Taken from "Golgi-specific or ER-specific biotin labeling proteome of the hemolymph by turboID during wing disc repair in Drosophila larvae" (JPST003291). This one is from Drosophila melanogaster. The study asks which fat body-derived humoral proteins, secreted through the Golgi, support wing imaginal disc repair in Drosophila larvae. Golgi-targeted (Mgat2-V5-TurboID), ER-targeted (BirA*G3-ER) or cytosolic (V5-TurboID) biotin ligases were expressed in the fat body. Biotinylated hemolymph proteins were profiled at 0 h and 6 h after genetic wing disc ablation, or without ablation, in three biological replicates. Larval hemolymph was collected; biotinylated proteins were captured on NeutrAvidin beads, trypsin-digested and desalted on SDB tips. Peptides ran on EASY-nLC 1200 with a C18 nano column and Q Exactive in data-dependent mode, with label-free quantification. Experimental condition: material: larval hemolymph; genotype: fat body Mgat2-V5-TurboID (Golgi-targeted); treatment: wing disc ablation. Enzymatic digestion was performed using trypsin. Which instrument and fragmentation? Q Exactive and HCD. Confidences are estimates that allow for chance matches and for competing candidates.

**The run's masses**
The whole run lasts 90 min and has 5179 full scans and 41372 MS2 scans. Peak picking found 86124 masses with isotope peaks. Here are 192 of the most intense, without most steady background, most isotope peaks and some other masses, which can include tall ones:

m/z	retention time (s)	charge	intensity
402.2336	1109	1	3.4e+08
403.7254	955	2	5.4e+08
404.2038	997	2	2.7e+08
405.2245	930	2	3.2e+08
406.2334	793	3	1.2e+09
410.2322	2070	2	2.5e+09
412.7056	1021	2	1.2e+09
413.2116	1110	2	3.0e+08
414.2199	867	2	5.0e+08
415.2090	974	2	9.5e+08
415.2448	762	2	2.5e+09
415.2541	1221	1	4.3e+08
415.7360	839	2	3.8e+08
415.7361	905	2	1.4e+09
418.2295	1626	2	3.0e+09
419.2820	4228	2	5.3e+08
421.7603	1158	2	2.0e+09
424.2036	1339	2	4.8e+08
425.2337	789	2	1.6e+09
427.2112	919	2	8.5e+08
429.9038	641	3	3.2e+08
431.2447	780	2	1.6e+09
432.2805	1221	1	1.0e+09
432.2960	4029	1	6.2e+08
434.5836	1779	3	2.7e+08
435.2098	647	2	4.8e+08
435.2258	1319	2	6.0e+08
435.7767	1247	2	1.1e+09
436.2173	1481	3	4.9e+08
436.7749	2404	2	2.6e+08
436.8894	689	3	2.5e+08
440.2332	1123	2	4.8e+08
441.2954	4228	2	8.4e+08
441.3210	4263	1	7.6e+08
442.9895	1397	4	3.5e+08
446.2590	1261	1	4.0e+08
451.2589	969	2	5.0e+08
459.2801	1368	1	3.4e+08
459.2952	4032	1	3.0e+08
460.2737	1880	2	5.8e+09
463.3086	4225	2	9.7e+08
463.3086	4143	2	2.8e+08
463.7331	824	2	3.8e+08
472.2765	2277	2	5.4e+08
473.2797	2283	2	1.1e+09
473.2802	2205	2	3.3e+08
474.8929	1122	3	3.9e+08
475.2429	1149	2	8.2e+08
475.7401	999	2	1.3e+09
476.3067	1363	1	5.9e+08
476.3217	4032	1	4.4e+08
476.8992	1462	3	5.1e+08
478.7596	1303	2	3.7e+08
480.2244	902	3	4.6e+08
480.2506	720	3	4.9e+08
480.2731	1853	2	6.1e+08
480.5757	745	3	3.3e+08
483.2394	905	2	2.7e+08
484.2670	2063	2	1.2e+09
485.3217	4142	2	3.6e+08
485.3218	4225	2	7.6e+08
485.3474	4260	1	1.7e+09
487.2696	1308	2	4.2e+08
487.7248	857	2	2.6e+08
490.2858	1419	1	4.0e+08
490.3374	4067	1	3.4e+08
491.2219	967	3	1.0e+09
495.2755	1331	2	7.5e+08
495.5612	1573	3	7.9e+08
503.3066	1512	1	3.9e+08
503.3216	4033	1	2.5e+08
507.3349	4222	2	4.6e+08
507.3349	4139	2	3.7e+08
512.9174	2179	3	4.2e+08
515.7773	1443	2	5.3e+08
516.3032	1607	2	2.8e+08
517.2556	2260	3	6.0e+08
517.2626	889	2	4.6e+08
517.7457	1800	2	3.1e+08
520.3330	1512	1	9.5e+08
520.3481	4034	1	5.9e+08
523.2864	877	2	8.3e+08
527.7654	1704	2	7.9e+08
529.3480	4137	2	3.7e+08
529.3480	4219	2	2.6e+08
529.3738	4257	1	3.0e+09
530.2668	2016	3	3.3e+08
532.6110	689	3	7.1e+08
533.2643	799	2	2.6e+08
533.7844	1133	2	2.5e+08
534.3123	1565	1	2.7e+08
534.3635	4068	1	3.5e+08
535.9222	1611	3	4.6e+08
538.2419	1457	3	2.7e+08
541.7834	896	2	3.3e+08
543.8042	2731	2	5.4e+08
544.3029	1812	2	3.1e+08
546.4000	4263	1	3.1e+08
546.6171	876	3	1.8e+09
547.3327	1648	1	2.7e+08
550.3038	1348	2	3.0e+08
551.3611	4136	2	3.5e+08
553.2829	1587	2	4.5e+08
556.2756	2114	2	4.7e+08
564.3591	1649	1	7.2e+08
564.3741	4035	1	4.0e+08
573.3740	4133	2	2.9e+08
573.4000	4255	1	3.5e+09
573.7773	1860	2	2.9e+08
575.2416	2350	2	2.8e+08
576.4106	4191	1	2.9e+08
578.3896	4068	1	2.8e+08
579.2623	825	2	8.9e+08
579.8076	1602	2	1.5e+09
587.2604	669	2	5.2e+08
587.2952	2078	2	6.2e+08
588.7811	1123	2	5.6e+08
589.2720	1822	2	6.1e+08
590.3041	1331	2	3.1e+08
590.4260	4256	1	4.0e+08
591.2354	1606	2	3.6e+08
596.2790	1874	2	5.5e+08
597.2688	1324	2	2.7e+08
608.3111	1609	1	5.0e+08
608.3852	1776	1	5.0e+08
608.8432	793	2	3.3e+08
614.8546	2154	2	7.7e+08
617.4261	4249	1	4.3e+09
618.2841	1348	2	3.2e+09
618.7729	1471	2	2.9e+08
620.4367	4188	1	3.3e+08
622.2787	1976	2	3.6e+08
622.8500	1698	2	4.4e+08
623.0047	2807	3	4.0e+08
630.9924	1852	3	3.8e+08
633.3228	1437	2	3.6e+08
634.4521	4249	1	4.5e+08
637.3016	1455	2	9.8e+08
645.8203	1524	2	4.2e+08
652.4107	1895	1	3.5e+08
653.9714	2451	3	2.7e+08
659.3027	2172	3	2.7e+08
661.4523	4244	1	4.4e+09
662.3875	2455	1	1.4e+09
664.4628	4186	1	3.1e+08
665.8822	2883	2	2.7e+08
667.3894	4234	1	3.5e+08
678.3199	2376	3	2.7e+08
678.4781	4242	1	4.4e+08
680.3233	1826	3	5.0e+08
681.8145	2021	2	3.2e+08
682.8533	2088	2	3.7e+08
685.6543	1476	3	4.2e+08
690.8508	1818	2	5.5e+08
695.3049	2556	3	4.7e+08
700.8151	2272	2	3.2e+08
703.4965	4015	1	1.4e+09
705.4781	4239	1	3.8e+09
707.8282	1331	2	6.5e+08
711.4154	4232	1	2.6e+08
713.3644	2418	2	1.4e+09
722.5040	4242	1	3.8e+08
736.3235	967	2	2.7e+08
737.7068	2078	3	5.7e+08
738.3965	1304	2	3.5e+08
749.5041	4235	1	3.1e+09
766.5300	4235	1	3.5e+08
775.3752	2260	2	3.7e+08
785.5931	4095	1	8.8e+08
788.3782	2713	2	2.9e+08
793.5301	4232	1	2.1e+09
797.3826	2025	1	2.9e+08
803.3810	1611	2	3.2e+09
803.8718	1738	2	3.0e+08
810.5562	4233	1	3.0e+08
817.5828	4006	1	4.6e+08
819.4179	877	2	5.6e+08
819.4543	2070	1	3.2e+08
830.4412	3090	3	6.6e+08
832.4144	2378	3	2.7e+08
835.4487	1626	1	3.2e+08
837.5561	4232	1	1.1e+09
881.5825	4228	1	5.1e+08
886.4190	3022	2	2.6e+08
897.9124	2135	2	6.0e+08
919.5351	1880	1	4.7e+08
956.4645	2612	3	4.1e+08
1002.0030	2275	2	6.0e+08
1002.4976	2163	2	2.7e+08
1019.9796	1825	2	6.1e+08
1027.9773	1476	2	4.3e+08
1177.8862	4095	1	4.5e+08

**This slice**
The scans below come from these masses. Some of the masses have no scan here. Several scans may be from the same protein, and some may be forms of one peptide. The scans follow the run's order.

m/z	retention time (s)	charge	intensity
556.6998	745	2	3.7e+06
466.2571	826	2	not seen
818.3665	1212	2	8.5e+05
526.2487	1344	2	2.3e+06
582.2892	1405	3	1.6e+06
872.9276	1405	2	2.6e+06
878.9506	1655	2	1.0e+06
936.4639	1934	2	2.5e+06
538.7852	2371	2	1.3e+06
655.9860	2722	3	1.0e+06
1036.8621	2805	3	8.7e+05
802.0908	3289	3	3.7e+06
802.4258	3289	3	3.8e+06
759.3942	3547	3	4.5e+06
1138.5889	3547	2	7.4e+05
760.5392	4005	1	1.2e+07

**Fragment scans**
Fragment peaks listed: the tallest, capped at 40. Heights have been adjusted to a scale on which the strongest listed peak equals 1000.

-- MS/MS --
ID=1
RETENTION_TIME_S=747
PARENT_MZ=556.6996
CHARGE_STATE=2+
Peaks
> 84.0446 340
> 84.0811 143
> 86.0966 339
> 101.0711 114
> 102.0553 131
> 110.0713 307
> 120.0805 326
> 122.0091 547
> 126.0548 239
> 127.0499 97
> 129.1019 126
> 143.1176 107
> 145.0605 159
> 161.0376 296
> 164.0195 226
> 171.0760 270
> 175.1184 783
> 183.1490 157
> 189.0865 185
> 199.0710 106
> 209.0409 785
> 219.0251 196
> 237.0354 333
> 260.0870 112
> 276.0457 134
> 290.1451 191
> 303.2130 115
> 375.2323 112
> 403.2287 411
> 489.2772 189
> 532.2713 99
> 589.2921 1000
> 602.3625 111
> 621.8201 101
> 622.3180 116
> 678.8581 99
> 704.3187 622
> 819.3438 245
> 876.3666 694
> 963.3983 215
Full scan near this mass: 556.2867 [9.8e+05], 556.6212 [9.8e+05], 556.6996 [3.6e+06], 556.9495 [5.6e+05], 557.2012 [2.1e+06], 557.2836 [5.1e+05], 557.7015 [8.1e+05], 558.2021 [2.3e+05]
Peptide: C[+45.9877]SGDDGELDR, probability 90%
Protein: Cystatin-like protein (Cys, P23779)
Labelled peaks: 589.29 y5; 209.04 a2; 175.12 y1; 876.37 y8; 704.32 y6; 122.01 a1; 403.23 y3; 84.04 E-18 immonium; 86.10 L/I immonium; 237.04 b2; 819.34 y7; 963.40 y9; 219.03 b2-18; 290.15 y2; 145.06 int. SG; 276.05 b3-18; 102.06 E immonium; 260.09 int. SGD; 532.27 y4; 127.05 int. SG-18

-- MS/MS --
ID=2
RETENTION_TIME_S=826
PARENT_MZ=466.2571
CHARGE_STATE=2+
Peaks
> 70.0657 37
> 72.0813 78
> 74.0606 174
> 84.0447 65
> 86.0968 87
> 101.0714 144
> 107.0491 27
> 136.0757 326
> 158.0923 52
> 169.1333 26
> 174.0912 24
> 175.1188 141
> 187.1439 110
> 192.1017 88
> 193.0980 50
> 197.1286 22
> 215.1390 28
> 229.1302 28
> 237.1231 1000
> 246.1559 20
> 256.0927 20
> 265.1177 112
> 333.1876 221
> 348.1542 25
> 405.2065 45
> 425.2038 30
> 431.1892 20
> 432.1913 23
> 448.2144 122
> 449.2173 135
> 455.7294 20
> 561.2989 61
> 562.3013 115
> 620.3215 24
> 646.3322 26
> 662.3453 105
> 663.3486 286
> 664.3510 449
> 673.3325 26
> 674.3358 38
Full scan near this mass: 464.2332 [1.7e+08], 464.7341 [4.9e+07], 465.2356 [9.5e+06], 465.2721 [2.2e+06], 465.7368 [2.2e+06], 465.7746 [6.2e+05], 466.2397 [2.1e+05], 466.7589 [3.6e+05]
Peptide: no peptide assigned

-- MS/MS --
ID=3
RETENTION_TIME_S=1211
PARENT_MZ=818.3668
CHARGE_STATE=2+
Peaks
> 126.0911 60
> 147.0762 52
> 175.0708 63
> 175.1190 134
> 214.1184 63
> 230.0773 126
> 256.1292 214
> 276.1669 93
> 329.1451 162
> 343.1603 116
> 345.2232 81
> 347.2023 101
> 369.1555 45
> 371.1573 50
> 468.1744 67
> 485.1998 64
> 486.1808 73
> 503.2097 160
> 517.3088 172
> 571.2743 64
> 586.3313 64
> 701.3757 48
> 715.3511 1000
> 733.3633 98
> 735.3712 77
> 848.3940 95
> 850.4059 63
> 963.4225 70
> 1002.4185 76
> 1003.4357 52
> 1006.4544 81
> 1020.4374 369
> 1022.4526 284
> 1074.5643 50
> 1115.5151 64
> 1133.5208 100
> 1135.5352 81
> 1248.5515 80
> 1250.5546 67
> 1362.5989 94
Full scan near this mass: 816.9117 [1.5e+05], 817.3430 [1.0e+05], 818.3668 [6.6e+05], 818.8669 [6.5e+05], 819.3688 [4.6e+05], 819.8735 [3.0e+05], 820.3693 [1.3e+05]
Peptide: no confident match

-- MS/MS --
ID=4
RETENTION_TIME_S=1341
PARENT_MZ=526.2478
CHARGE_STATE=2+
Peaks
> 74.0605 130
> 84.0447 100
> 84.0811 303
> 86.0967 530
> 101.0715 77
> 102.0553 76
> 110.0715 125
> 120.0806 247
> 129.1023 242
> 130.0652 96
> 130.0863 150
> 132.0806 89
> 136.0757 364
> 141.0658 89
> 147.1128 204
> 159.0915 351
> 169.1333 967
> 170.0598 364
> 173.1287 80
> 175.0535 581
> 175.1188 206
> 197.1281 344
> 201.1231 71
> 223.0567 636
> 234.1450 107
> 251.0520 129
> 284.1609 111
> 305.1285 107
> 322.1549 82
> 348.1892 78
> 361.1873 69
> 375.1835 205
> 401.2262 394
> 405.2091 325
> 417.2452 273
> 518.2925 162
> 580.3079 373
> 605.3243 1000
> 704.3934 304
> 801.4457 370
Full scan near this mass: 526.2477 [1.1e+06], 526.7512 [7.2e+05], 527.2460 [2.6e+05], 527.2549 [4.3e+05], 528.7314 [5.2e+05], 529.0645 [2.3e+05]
Peptide: TC[+45.9877]PVSLGNSK, probability 90%
Protein: Endoribonuclease Arlr (Arlr, Q9VZ49)
Labelled peaks: 605.32 y6; 169.13 int. PV-28; 223.06 a2; 86.10 L/I immonium; 401.23 y8^2; 801.45 y8; 197.13 int. PV; 405.21 y4; 704.39 y7; 84.08 K-17 immonium; 129.10 y1-18; 147.11 y1; 518.29 y5; 130.09 y1-17; 74.06 a1; 251.05 b2; 284.16 int. PVS; 234.15 y2; 173.13 int. SL-28; 348.19 y3; 201.12 int. SL

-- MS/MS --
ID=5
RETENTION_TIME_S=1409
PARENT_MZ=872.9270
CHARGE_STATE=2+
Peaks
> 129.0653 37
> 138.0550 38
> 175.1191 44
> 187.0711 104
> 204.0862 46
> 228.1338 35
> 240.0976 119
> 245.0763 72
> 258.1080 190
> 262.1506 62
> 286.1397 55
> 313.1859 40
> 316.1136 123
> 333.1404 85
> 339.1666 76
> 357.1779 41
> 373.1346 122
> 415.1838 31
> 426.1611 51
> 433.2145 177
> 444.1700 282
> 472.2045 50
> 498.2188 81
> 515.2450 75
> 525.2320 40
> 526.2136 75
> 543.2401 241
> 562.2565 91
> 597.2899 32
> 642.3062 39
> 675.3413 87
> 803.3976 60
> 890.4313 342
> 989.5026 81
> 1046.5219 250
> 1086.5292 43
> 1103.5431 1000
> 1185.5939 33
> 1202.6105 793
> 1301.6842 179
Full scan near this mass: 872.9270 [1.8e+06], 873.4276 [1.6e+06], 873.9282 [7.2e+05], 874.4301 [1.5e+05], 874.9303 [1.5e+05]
Peptide: ADEQVVGGVSQLEGNSR, probability 99%
Protein: Cystatin-like protein (Cys, P23779)
Labelled peaks: 1103.54 y11; 1202.61 y12; 890.43 y8; 444.17 b4; 1046.52 y10; 543.24 b5; 258.11 int. EQ; 1301.68 y13; 433.21 y4; 316.11 b3; 373.13 int. DEQ; 240.10 int. EQ-18; 187.07 b2; 562.26 y5; 675.34 y6; 989.50 y9; 339.17 int. EQV-18; 526.21 b5-17; 515.25 a5; 245.08 int. DE; 262.15 y2; 803.40 y7; 426.16 b4-18; 472.20 int. DEQV; 175.12 y1; 357.18 int. EQV; 525.23 b5-18; 313.19 int. VVGG; 642.31 b6; 228.13 int. QV; 1185.59 y12-17

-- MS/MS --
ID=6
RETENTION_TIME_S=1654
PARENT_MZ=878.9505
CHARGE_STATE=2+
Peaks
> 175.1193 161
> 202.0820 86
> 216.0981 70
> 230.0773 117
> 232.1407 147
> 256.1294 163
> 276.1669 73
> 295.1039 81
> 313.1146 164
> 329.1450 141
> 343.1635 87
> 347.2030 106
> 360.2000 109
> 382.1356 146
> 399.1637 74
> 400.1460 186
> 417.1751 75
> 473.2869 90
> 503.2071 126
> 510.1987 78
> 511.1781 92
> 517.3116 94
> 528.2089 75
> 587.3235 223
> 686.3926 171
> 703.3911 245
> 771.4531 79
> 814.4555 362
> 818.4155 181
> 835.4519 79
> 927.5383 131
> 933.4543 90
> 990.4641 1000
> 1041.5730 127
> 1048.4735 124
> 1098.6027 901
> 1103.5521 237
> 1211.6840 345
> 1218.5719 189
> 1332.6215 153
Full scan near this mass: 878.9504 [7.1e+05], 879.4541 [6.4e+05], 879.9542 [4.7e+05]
Peptide: ESNSQIGNIQVNLQGR, probability 99%
Protein: Endoribonuclease Arlr (Arlr, Q9VZ49)
Labelled peaks: 1098.60 y10; 814.46 y7; 1211.68 y11; 587.32 y5; 400.15 b4-18; 686.39 y6; 313.11 b3-18; 175.12 y1; 232.14 y2; 927.54 y8; 1041.57 y9; 360.20 y3; 473.29 y4; 202.08 int. SN; 417.18 int. SNSQ; 528.21 b5-18; 216.10 int. SQ

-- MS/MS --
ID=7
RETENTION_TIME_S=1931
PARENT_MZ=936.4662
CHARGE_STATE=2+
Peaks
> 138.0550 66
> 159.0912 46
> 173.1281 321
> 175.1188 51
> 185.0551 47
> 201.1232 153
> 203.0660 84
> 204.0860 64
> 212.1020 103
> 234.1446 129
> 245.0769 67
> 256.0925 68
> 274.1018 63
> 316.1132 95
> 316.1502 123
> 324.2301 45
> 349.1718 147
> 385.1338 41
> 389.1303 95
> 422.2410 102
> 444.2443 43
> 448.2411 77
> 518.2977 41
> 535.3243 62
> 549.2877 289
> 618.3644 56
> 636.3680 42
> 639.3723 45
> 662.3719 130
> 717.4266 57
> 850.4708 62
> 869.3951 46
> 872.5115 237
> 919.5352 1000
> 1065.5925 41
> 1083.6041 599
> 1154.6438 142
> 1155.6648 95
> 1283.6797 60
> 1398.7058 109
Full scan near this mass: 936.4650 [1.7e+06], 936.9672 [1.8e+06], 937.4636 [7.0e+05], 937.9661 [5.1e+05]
Peptide: SIDSADEAPNPLLTVDSK, probability 99%
Protein: Endoribonuclease Arlr (Arlr, Q9VZ49)
Labelled peaks: 1083.60 y10; 173.13 a2; 549.29 y5; 872.51 y8; 201.12 b2; 349.17 y3; 1154.64 y11; 662.37 y6; 234.14 y2; 316.15 b3; 1398.71 y13; 212.10 int. PN; 422.24 int. PNPL; 389.13 int. DSAD; 316.11 int. ADE; 203.07 int. DS; 448.24 y4; 256.09 int. DSA-18; 245.08 int. DE; 274.10 int. DSA; 535.32 int. PNPLL; 1283.68 y12; 185.06 int. DS-18; 639.37 int. PLLTVD; 324.23 int. PLL; 636.37 int. PNPLLT; 1065.59 y10-18

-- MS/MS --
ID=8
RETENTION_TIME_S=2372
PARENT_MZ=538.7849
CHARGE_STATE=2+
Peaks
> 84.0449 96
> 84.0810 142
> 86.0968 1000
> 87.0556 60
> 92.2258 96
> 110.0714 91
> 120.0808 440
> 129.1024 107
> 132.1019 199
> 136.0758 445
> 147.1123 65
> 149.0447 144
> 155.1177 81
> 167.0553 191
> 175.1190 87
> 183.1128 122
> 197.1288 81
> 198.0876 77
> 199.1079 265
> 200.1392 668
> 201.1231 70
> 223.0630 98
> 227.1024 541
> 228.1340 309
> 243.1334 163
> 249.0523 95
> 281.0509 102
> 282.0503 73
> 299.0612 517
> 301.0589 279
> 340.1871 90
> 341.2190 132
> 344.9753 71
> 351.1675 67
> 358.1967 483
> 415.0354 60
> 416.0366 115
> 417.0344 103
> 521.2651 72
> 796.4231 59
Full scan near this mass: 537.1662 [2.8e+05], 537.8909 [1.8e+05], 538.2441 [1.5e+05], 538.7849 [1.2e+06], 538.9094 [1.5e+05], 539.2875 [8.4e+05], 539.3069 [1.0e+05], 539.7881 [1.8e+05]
Peptide: NLIGSAYPEI, probability 99%
Protein: Endoribonuclease Arlr (Arlr, Q9VZ49)
Labelled peaks: 86.10 L/I immonium; 200.14 a2; 227.10 int. PE; 358.20 y3; 136.08 Y immonium; 228.13 b2; 199.11 int. PE-28; 132.10 y1; 243.13 y2-18; 341.22 b3; 84.04 E-18 immonium; 340.19 y3-18; 521.27 y4; 87.06 a1

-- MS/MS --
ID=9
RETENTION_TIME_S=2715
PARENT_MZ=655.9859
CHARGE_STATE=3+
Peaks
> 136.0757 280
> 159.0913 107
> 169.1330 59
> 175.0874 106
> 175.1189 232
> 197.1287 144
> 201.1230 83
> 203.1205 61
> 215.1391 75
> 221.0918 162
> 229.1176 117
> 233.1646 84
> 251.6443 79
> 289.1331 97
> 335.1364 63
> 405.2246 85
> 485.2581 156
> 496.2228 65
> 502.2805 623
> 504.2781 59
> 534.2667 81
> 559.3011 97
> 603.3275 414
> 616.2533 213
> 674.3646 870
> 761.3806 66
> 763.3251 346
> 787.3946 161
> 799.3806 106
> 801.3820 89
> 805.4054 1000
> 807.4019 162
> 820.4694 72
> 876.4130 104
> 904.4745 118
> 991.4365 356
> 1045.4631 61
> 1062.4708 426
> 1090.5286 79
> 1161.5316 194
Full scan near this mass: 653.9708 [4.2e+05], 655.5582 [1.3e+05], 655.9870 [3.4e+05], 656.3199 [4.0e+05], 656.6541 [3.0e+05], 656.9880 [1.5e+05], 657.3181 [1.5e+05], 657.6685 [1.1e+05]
Peptide: KEENDFLDAVMATPVMR, probability 99%
Protein: Endoribonuclease Arlr (Arlr, Q9VZ49)
Labelled peaks: 805.41 y7; 674.36 y6; 502.28 y4; 1062.47 b9; 603.33 y5; 991.44 b8; 763.33 b6; 175.12 y1; 616.25 b5; 1161.53 b10; 787.39 y7-18; 485.26 y4-17; 197.13 int. PV; 904.47 y8; 229.12 int. LD; 876.41 b7; 289.13 y2-17; 405.22 y3; 201.12 int. LD-28; 1090.53 y10; 251.64 y4^2; 496.22 b8^2; 203.12 y3^2; 169.13 int. PV-28

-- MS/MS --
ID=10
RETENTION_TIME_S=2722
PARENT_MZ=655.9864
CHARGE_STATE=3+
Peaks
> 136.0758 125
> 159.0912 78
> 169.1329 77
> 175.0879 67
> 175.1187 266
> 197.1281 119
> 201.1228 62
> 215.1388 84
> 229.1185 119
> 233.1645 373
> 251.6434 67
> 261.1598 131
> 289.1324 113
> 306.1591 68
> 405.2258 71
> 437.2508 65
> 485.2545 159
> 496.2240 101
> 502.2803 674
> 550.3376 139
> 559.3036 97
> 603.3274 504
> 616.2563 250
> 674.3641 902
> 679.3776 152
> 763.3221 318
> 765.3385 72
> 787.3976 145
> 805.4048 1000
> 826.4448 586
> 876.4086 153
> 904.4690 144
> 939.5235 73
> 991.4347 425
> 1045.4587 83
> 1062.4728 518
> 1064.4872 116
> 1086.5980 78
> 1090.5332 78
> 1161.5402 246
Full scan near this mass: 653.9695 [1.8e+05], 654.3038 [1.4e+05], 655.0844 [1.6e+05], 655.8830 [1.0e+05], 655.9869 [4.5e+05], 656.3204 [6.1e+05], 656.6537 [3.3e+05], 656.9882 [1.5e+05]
The same precursor as scan 9 and at about the same time. Recurring here: that scan's y3, y4, y4^2, y5, y6, y7, y8 and y10.
Peptide: KEENDFLDAVMATPVMR, probability 99%
Protein: Endoribonuclease Arlr (Arlr, Q9VZ49)
Labelled peaks: 805.40 y7; 674.36 y6; 502.28 y4; 1062.47 b9; 603.33 y5; 991.43 b8; 233.16 int. FL-28; 763.32 b6; 175.12 y1; 616.26 b5; 1161.54 b10; 485.25 y4-17; 876.41 b7; 787.40 y7-18; 904.47 y8; 261.16 int. FL; 197.13 int. PV; 229.12 int. LD; 289.13 y2-17; 496.22 b8^2; 1090.53 y10; 169.13 int. PV-28; 405.23 y3; 306.16 y2; 251.64 y4^2; 201.12 int. LD-28

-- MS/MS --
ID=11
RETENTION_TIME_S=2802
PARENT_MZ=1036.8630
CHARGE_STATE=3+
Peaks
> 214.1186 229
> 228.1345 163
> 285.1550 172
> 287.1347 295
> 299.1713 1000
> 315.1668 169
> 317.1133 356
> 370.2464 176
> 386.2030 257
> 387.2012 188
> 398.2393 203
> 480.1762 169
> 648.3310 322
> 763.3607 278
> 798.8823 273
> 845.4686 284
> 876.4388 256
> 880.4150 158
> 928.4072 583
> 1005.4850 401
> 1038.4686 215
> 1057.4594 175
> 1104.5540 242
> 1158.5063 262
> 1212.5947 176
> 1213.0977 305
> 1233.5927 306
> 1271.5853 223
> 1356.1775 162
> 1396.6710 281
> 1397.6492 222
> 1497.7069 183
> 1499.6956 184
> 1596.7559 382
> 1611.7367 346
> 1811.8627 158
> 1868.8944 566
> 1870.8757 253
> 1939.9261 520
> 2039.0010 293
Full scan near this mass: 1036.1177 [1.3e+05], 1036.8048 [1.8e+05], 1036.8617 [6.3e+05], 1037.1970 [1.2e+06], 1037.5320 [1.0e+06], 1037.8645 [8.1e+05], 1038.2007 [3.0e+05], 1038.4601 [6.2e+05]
Peptide: AINVTSVTGQVVAGSLNTYEVELDNGSDKK, probability 99%
Protein: Cystatin-like protein (Cys, P23779)
Labelled peaks: 299.17 b3; 1868.89 y17; 1939.93 y18; 1005.49 y9; 1611.74 y14; 648.33 y6; 1233.59 y11; 1213.10 y23^2 13C; 287.13 int. TGQ; 2039.00 y19; 1396.67 y12; 763.36 y7; 386.20 int. VTGQ; 876.44 y8; 1104.55 y10; 214.12 int. NV; 398.24 b4; 1497.71 y13; 1212.59 y23^2; 370.25 a4; 285.16 int. GQV; 315.17 int. NVT; 228.13 int. IN; 1356.18 y26^2; 1811.86 y16

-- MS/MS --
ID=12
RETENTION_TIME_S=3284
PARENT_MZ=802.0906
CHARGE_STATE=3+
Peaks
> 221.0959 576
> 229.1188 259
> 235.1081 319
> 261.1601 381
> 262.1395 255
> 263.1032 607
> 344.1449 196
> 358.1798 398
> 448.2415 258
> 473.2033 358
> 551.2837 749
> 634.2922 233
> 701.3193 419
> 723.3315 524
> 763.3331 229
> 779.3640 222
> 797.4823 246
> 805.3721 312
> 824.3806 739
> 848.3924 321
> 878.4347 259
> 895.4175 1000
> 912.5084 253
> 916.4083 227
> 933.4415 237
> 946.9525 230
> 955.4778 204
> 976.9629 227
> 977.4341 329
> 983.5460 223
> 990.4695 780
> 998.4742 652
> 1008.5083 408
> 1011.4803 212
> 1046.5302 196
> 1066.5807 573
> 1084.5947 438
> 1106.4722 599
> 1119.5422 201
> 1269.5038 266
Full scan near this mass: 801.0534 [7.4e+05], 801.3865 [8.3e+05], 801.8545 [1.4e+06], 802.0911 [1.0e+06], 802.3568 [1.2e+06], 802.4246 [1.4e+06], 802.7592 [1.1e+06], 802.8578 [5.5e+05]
Peptide: KEALELLDATLAQLATGDGPSYK, probability 90%
Protein: Cystatin-like protein (Cys, P23779)
Labelled peaks: 895.42 y9; 551.28 y5; 824.38 y8; 1066.58 b10-18; 723.33 y7; 1084.59 b10; 1008.51 y10; 229.12 int. LD; 448.24 b8-17^2; 912.51 b8; 797.48 b7; 983.55 b9; 1119.54 y11-17

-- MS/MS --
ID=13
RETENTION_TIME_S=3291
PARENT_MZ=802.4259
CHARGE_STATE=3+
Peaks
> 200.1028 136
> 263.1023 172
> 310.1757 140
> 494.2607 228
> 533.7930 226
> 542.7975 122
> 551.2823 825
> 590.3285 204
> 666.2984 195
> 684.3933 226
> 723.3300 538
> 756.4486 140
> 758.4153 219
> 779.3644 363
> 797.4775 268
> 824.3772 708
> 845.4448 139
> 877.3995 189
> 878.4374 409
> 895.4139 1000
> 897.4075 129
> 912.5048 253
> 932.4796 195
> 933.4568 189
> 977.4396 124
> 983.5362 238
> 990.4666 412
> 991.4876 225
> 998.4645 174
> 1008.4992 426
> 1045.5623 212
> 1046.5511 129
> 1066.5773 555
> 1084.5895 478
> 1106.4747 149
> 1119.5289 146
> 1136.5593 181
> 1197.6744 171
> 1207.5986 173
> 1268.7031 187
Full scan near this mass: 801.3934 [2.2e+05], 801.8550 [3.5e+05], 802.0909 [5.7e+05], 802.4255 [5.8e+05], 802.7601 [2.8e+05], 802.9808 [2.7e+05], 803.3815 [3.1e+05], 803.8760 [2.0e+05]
Peptide: KEALELLDATLAQLATGDGPSYK with an M+1 precursor, probability 99%
Protein: Cystatin-like protein (Cys, P23779)
Labelled peaks: 895.41 y9; 551.28 y5; 824.38 y8; 1066.58 b10-18; 723.33 y7; 1084.59 b10; 1008.50 y10; 797.48 b7; 912.50 b8; 983.54 b9; 494.26 y4; 684.39 b6; 533.79 b10-18^2; 590.33 b11-18^2; 877.40 y9-18; 1268.70 b12; 1136.56 y11; 1207.60 y12; 1197.67 b11; 1119.53 y11-17; 310.18 y2; 200.10 int. AQ; 542.80 b10^2

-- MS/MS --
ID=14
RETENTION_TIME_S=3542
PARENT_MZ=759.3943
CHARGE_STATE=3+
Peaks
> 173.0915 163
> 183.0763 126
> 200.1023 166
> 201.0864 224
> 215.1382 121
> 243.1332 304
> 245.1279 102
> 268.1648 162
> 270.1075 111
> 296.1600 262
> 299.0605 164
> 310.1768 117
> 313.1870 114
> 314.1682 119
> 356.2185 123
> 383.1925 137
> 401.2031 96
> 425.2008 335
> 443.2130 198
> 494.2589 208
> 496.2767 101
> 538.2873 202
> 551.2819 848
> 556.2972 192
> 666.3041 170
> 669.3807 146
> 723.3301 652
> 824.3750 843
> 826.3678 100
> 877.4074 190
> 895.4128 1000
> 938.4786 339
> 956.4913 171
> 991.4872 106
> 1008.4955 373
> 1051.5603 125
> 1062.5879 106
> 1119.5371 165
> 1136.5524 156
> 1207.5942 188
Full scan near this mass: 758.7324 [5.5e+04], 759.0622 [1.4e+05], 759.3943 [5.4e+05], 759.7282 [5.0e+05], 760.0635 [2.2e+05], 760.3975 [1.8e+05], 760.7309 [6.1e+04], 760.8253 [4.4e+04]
Compared with scan 12, the neutral mass is about 128.09 Da lighter. The peaks in common include scan 12's y5, y7, y8, y9 and y10. Shifted by that mass: that scan's b7 to 669.38 (b6 here), b10 to 956.49 (b9 here).
Peptide: EALELLDATLAQLATGDGPSYK, probability 99%
Protein: Cystatin-like protein (Cys, P23779)
Labelled peaks: 895.41 y9; 551.28 y5; 824.38 y8; 723.33 y7; 1008.50 y10; 938.48 b9-18; 425.20 b4-18; 243.13 int. LE; 296.16 b3-18; 201.09 b2; 494.26 y4; 538.29 b5-18; 443.21 b4; 556.30 b5; 877.41 y9-18; 1207.59 y12; 956.49 b9; 666.30 y6; 200.10 int. AQ; 1119.54 y11-17; 173.09 a2; 1136.55 y11; 669.38 b6; 183.08 b2-18; 1051.56 b10-18; 356.22 int. LEL; 215.14 int. TL; 314.17 b3; 310.18 y2; 313.19 int. LAQ; 270.11 int. DGP; 401.20 int. LDAT

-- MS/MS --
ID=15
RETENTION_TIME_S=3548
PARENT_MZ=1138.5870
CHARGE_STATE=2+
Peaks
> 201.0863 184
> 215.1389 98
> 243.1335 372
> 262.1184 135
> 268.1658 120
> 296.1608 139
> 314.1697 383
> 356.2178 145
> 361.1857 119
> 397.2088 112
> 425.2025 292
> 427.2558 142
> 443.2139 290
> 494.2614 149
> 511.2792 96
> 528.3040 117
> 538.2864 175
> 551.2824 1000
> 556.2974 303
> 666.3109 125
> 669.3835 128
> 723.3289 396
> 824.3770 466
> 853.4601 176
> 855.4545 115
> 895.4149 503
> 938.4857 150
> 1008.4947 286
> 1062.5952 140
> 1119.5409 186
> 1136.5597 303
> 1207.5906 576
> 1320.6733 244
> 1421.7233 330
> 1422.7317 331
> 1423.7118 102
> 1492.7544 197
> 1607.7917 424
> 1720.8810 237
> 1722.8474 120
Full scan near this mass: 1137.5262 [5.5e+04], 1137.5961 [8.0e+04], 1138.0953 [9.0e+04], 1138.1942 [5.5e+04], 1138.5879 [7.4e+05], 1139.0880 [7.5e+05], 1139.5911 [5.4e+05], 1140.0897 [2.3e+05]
Same neutral mass as scan 14, at another charge and at about the same time. Shared peaks include that scan's y5, y6, y7, y8, y9, y10, y11 and y12.
Peptide: EALELLDATLAQLATGDGPSYK, probability 99%
Protein: Cystatin-like protein (Cys, P23779)
Labelled peaks: 551.28 y5; 1207.59 y12; 895.41 y9; 824.38 y8; 1607.79 y16; 723.33 y7; 314.17 b3; 243.13 int. LE; 1422.73 y14 13C; 1421.72 y14; 556.30 b5; 1136.56 y11; 425.20 b4-18; 443.21 b4; 1008.49 y10; 1320.67 y13; 1720.88 y17; 1492.75 y15; 1119.54 y11-17; 201.09 b2; 538.29 b5-18; 938.49 b9-18; 494.26 y4; 356.22 int. LEL; 427.26 int. ALEL; 296.16 b3-18; 669.38 b6; 666.31 y6; 528.30 a5; 855.45 b8; 397.21 y3; 215.14 int. TL

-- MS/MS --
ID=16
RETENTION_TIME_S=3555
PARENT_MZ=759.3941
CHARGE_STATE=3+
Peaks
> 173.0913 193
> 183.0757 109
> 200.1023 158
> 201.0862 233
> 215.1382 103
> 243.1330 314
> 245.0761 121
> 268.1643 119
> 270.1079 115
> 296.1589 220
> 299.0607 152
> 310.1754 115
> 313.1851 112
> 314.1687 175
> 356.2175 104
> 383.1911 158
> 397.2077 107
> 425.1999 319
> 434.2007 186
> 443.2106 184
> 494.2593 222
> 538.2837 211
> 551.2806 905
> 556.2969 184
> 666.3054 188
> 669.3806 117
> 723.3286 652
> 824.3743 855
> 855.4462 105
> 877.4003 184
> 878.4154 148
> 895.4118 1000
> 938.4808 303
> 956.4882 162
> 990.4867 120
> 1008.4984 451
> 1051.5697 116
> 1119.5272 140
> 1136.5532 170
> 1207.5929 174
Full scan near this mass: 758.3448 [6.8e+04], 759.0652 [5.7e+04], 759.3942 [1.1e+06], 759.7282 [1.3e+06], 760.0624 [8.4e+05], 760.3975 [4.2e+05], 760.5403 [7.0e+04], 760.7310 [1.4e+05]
Same precursor as scan 14 and at about the same time. The peaks in common include scan 14's y5, y6, y7, y8, y9, y10, y11 and y12.
Peptide: EALELLDATLAQLATGDGPSYK, probability 99%
Protein: Cystatin-like protein (Cys, P23779)
Labelled peaks: 895.41 y9; 551.28 y5; 824.37 y8; 723.33 y7; 1008.50 y10; 425.20 b4-18; 243.13 int. LE; 938.48 b9-18; 201.09 b2; 494.26 y4; 296.16 b3-18; 538.28 b5-18; 173.09 a2; 666.31 y6; 443.21 b4; 556.30 b5; 877.40 y9-18; 314.17 b3; 1207.59 y12; 1136.55 y11; 956.49 b9; 200.10 int. AQ; 1119.53 y11-17; 990.49 y10-18; 669.38 b6; 1051.57 b10-18; 310.18 y2; 270.11 int. DGP; 313.19 int. LAQ; 183.08 b2-18; 397.21 y3; 855.45 b8; 356.22 int. LEL; 215.14 int. TL

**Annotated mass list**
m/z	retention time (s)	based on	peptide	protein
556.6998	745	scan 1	C[+45.9877]SGDDGELDR	Cys
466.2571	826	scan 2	not assigned	-
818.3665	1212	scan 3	not assigned	-
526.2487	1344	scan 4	TC[+45.9877]PVSLGNSK	Arlr
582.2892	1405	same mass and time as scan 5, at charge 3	ADEQVVGGVSQLEGNSR	Cys
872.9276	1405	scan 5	ADEQVVGGVSQLEGNSR	Cys
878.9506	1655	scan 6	ESNSQIGNIQVNLQGR	Arlr
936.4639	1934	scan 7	SIDSADEAPNPLLTVDSK	Arlr
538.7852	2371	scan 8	NLIGSAYPEI	Arlr
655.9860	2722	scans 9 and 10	KEENDFLDAVMATPVMR	Arlr
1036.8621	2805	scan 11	AINVTSVTGQVVAGSLNTYEVELDNGSDKK	Cys
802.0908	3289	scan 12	KEALELLDATLAQLATGDGPSYK	Cys
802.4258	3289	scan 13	KEALELLDATLAQLATGDGPSYK with an M+1 precursor	Cys
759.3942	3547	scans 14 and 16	EALELLDATLAQLATGDGPSYK	Cys
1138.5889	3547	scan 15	EALELLDATLAQLATGDGPSYK	Cys
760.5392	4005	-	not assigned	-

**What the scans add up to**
- Scans 1, 5, 11, 12, 13, 14, 15 and 16: 5 peptides of Cystatin-like protein (Cys, P23779). These scans cover residues 23-92 and 115-124 of its 126 residues.
- Scans 4, 6, 7, 8, 9 and 10: 5 peptides of Endoribonuclease Arlr (Arlr, Q9VZ49). These scans cover residues 344-359, 362-379, 412-428, 560-569 and 583-592 of its 592 residues.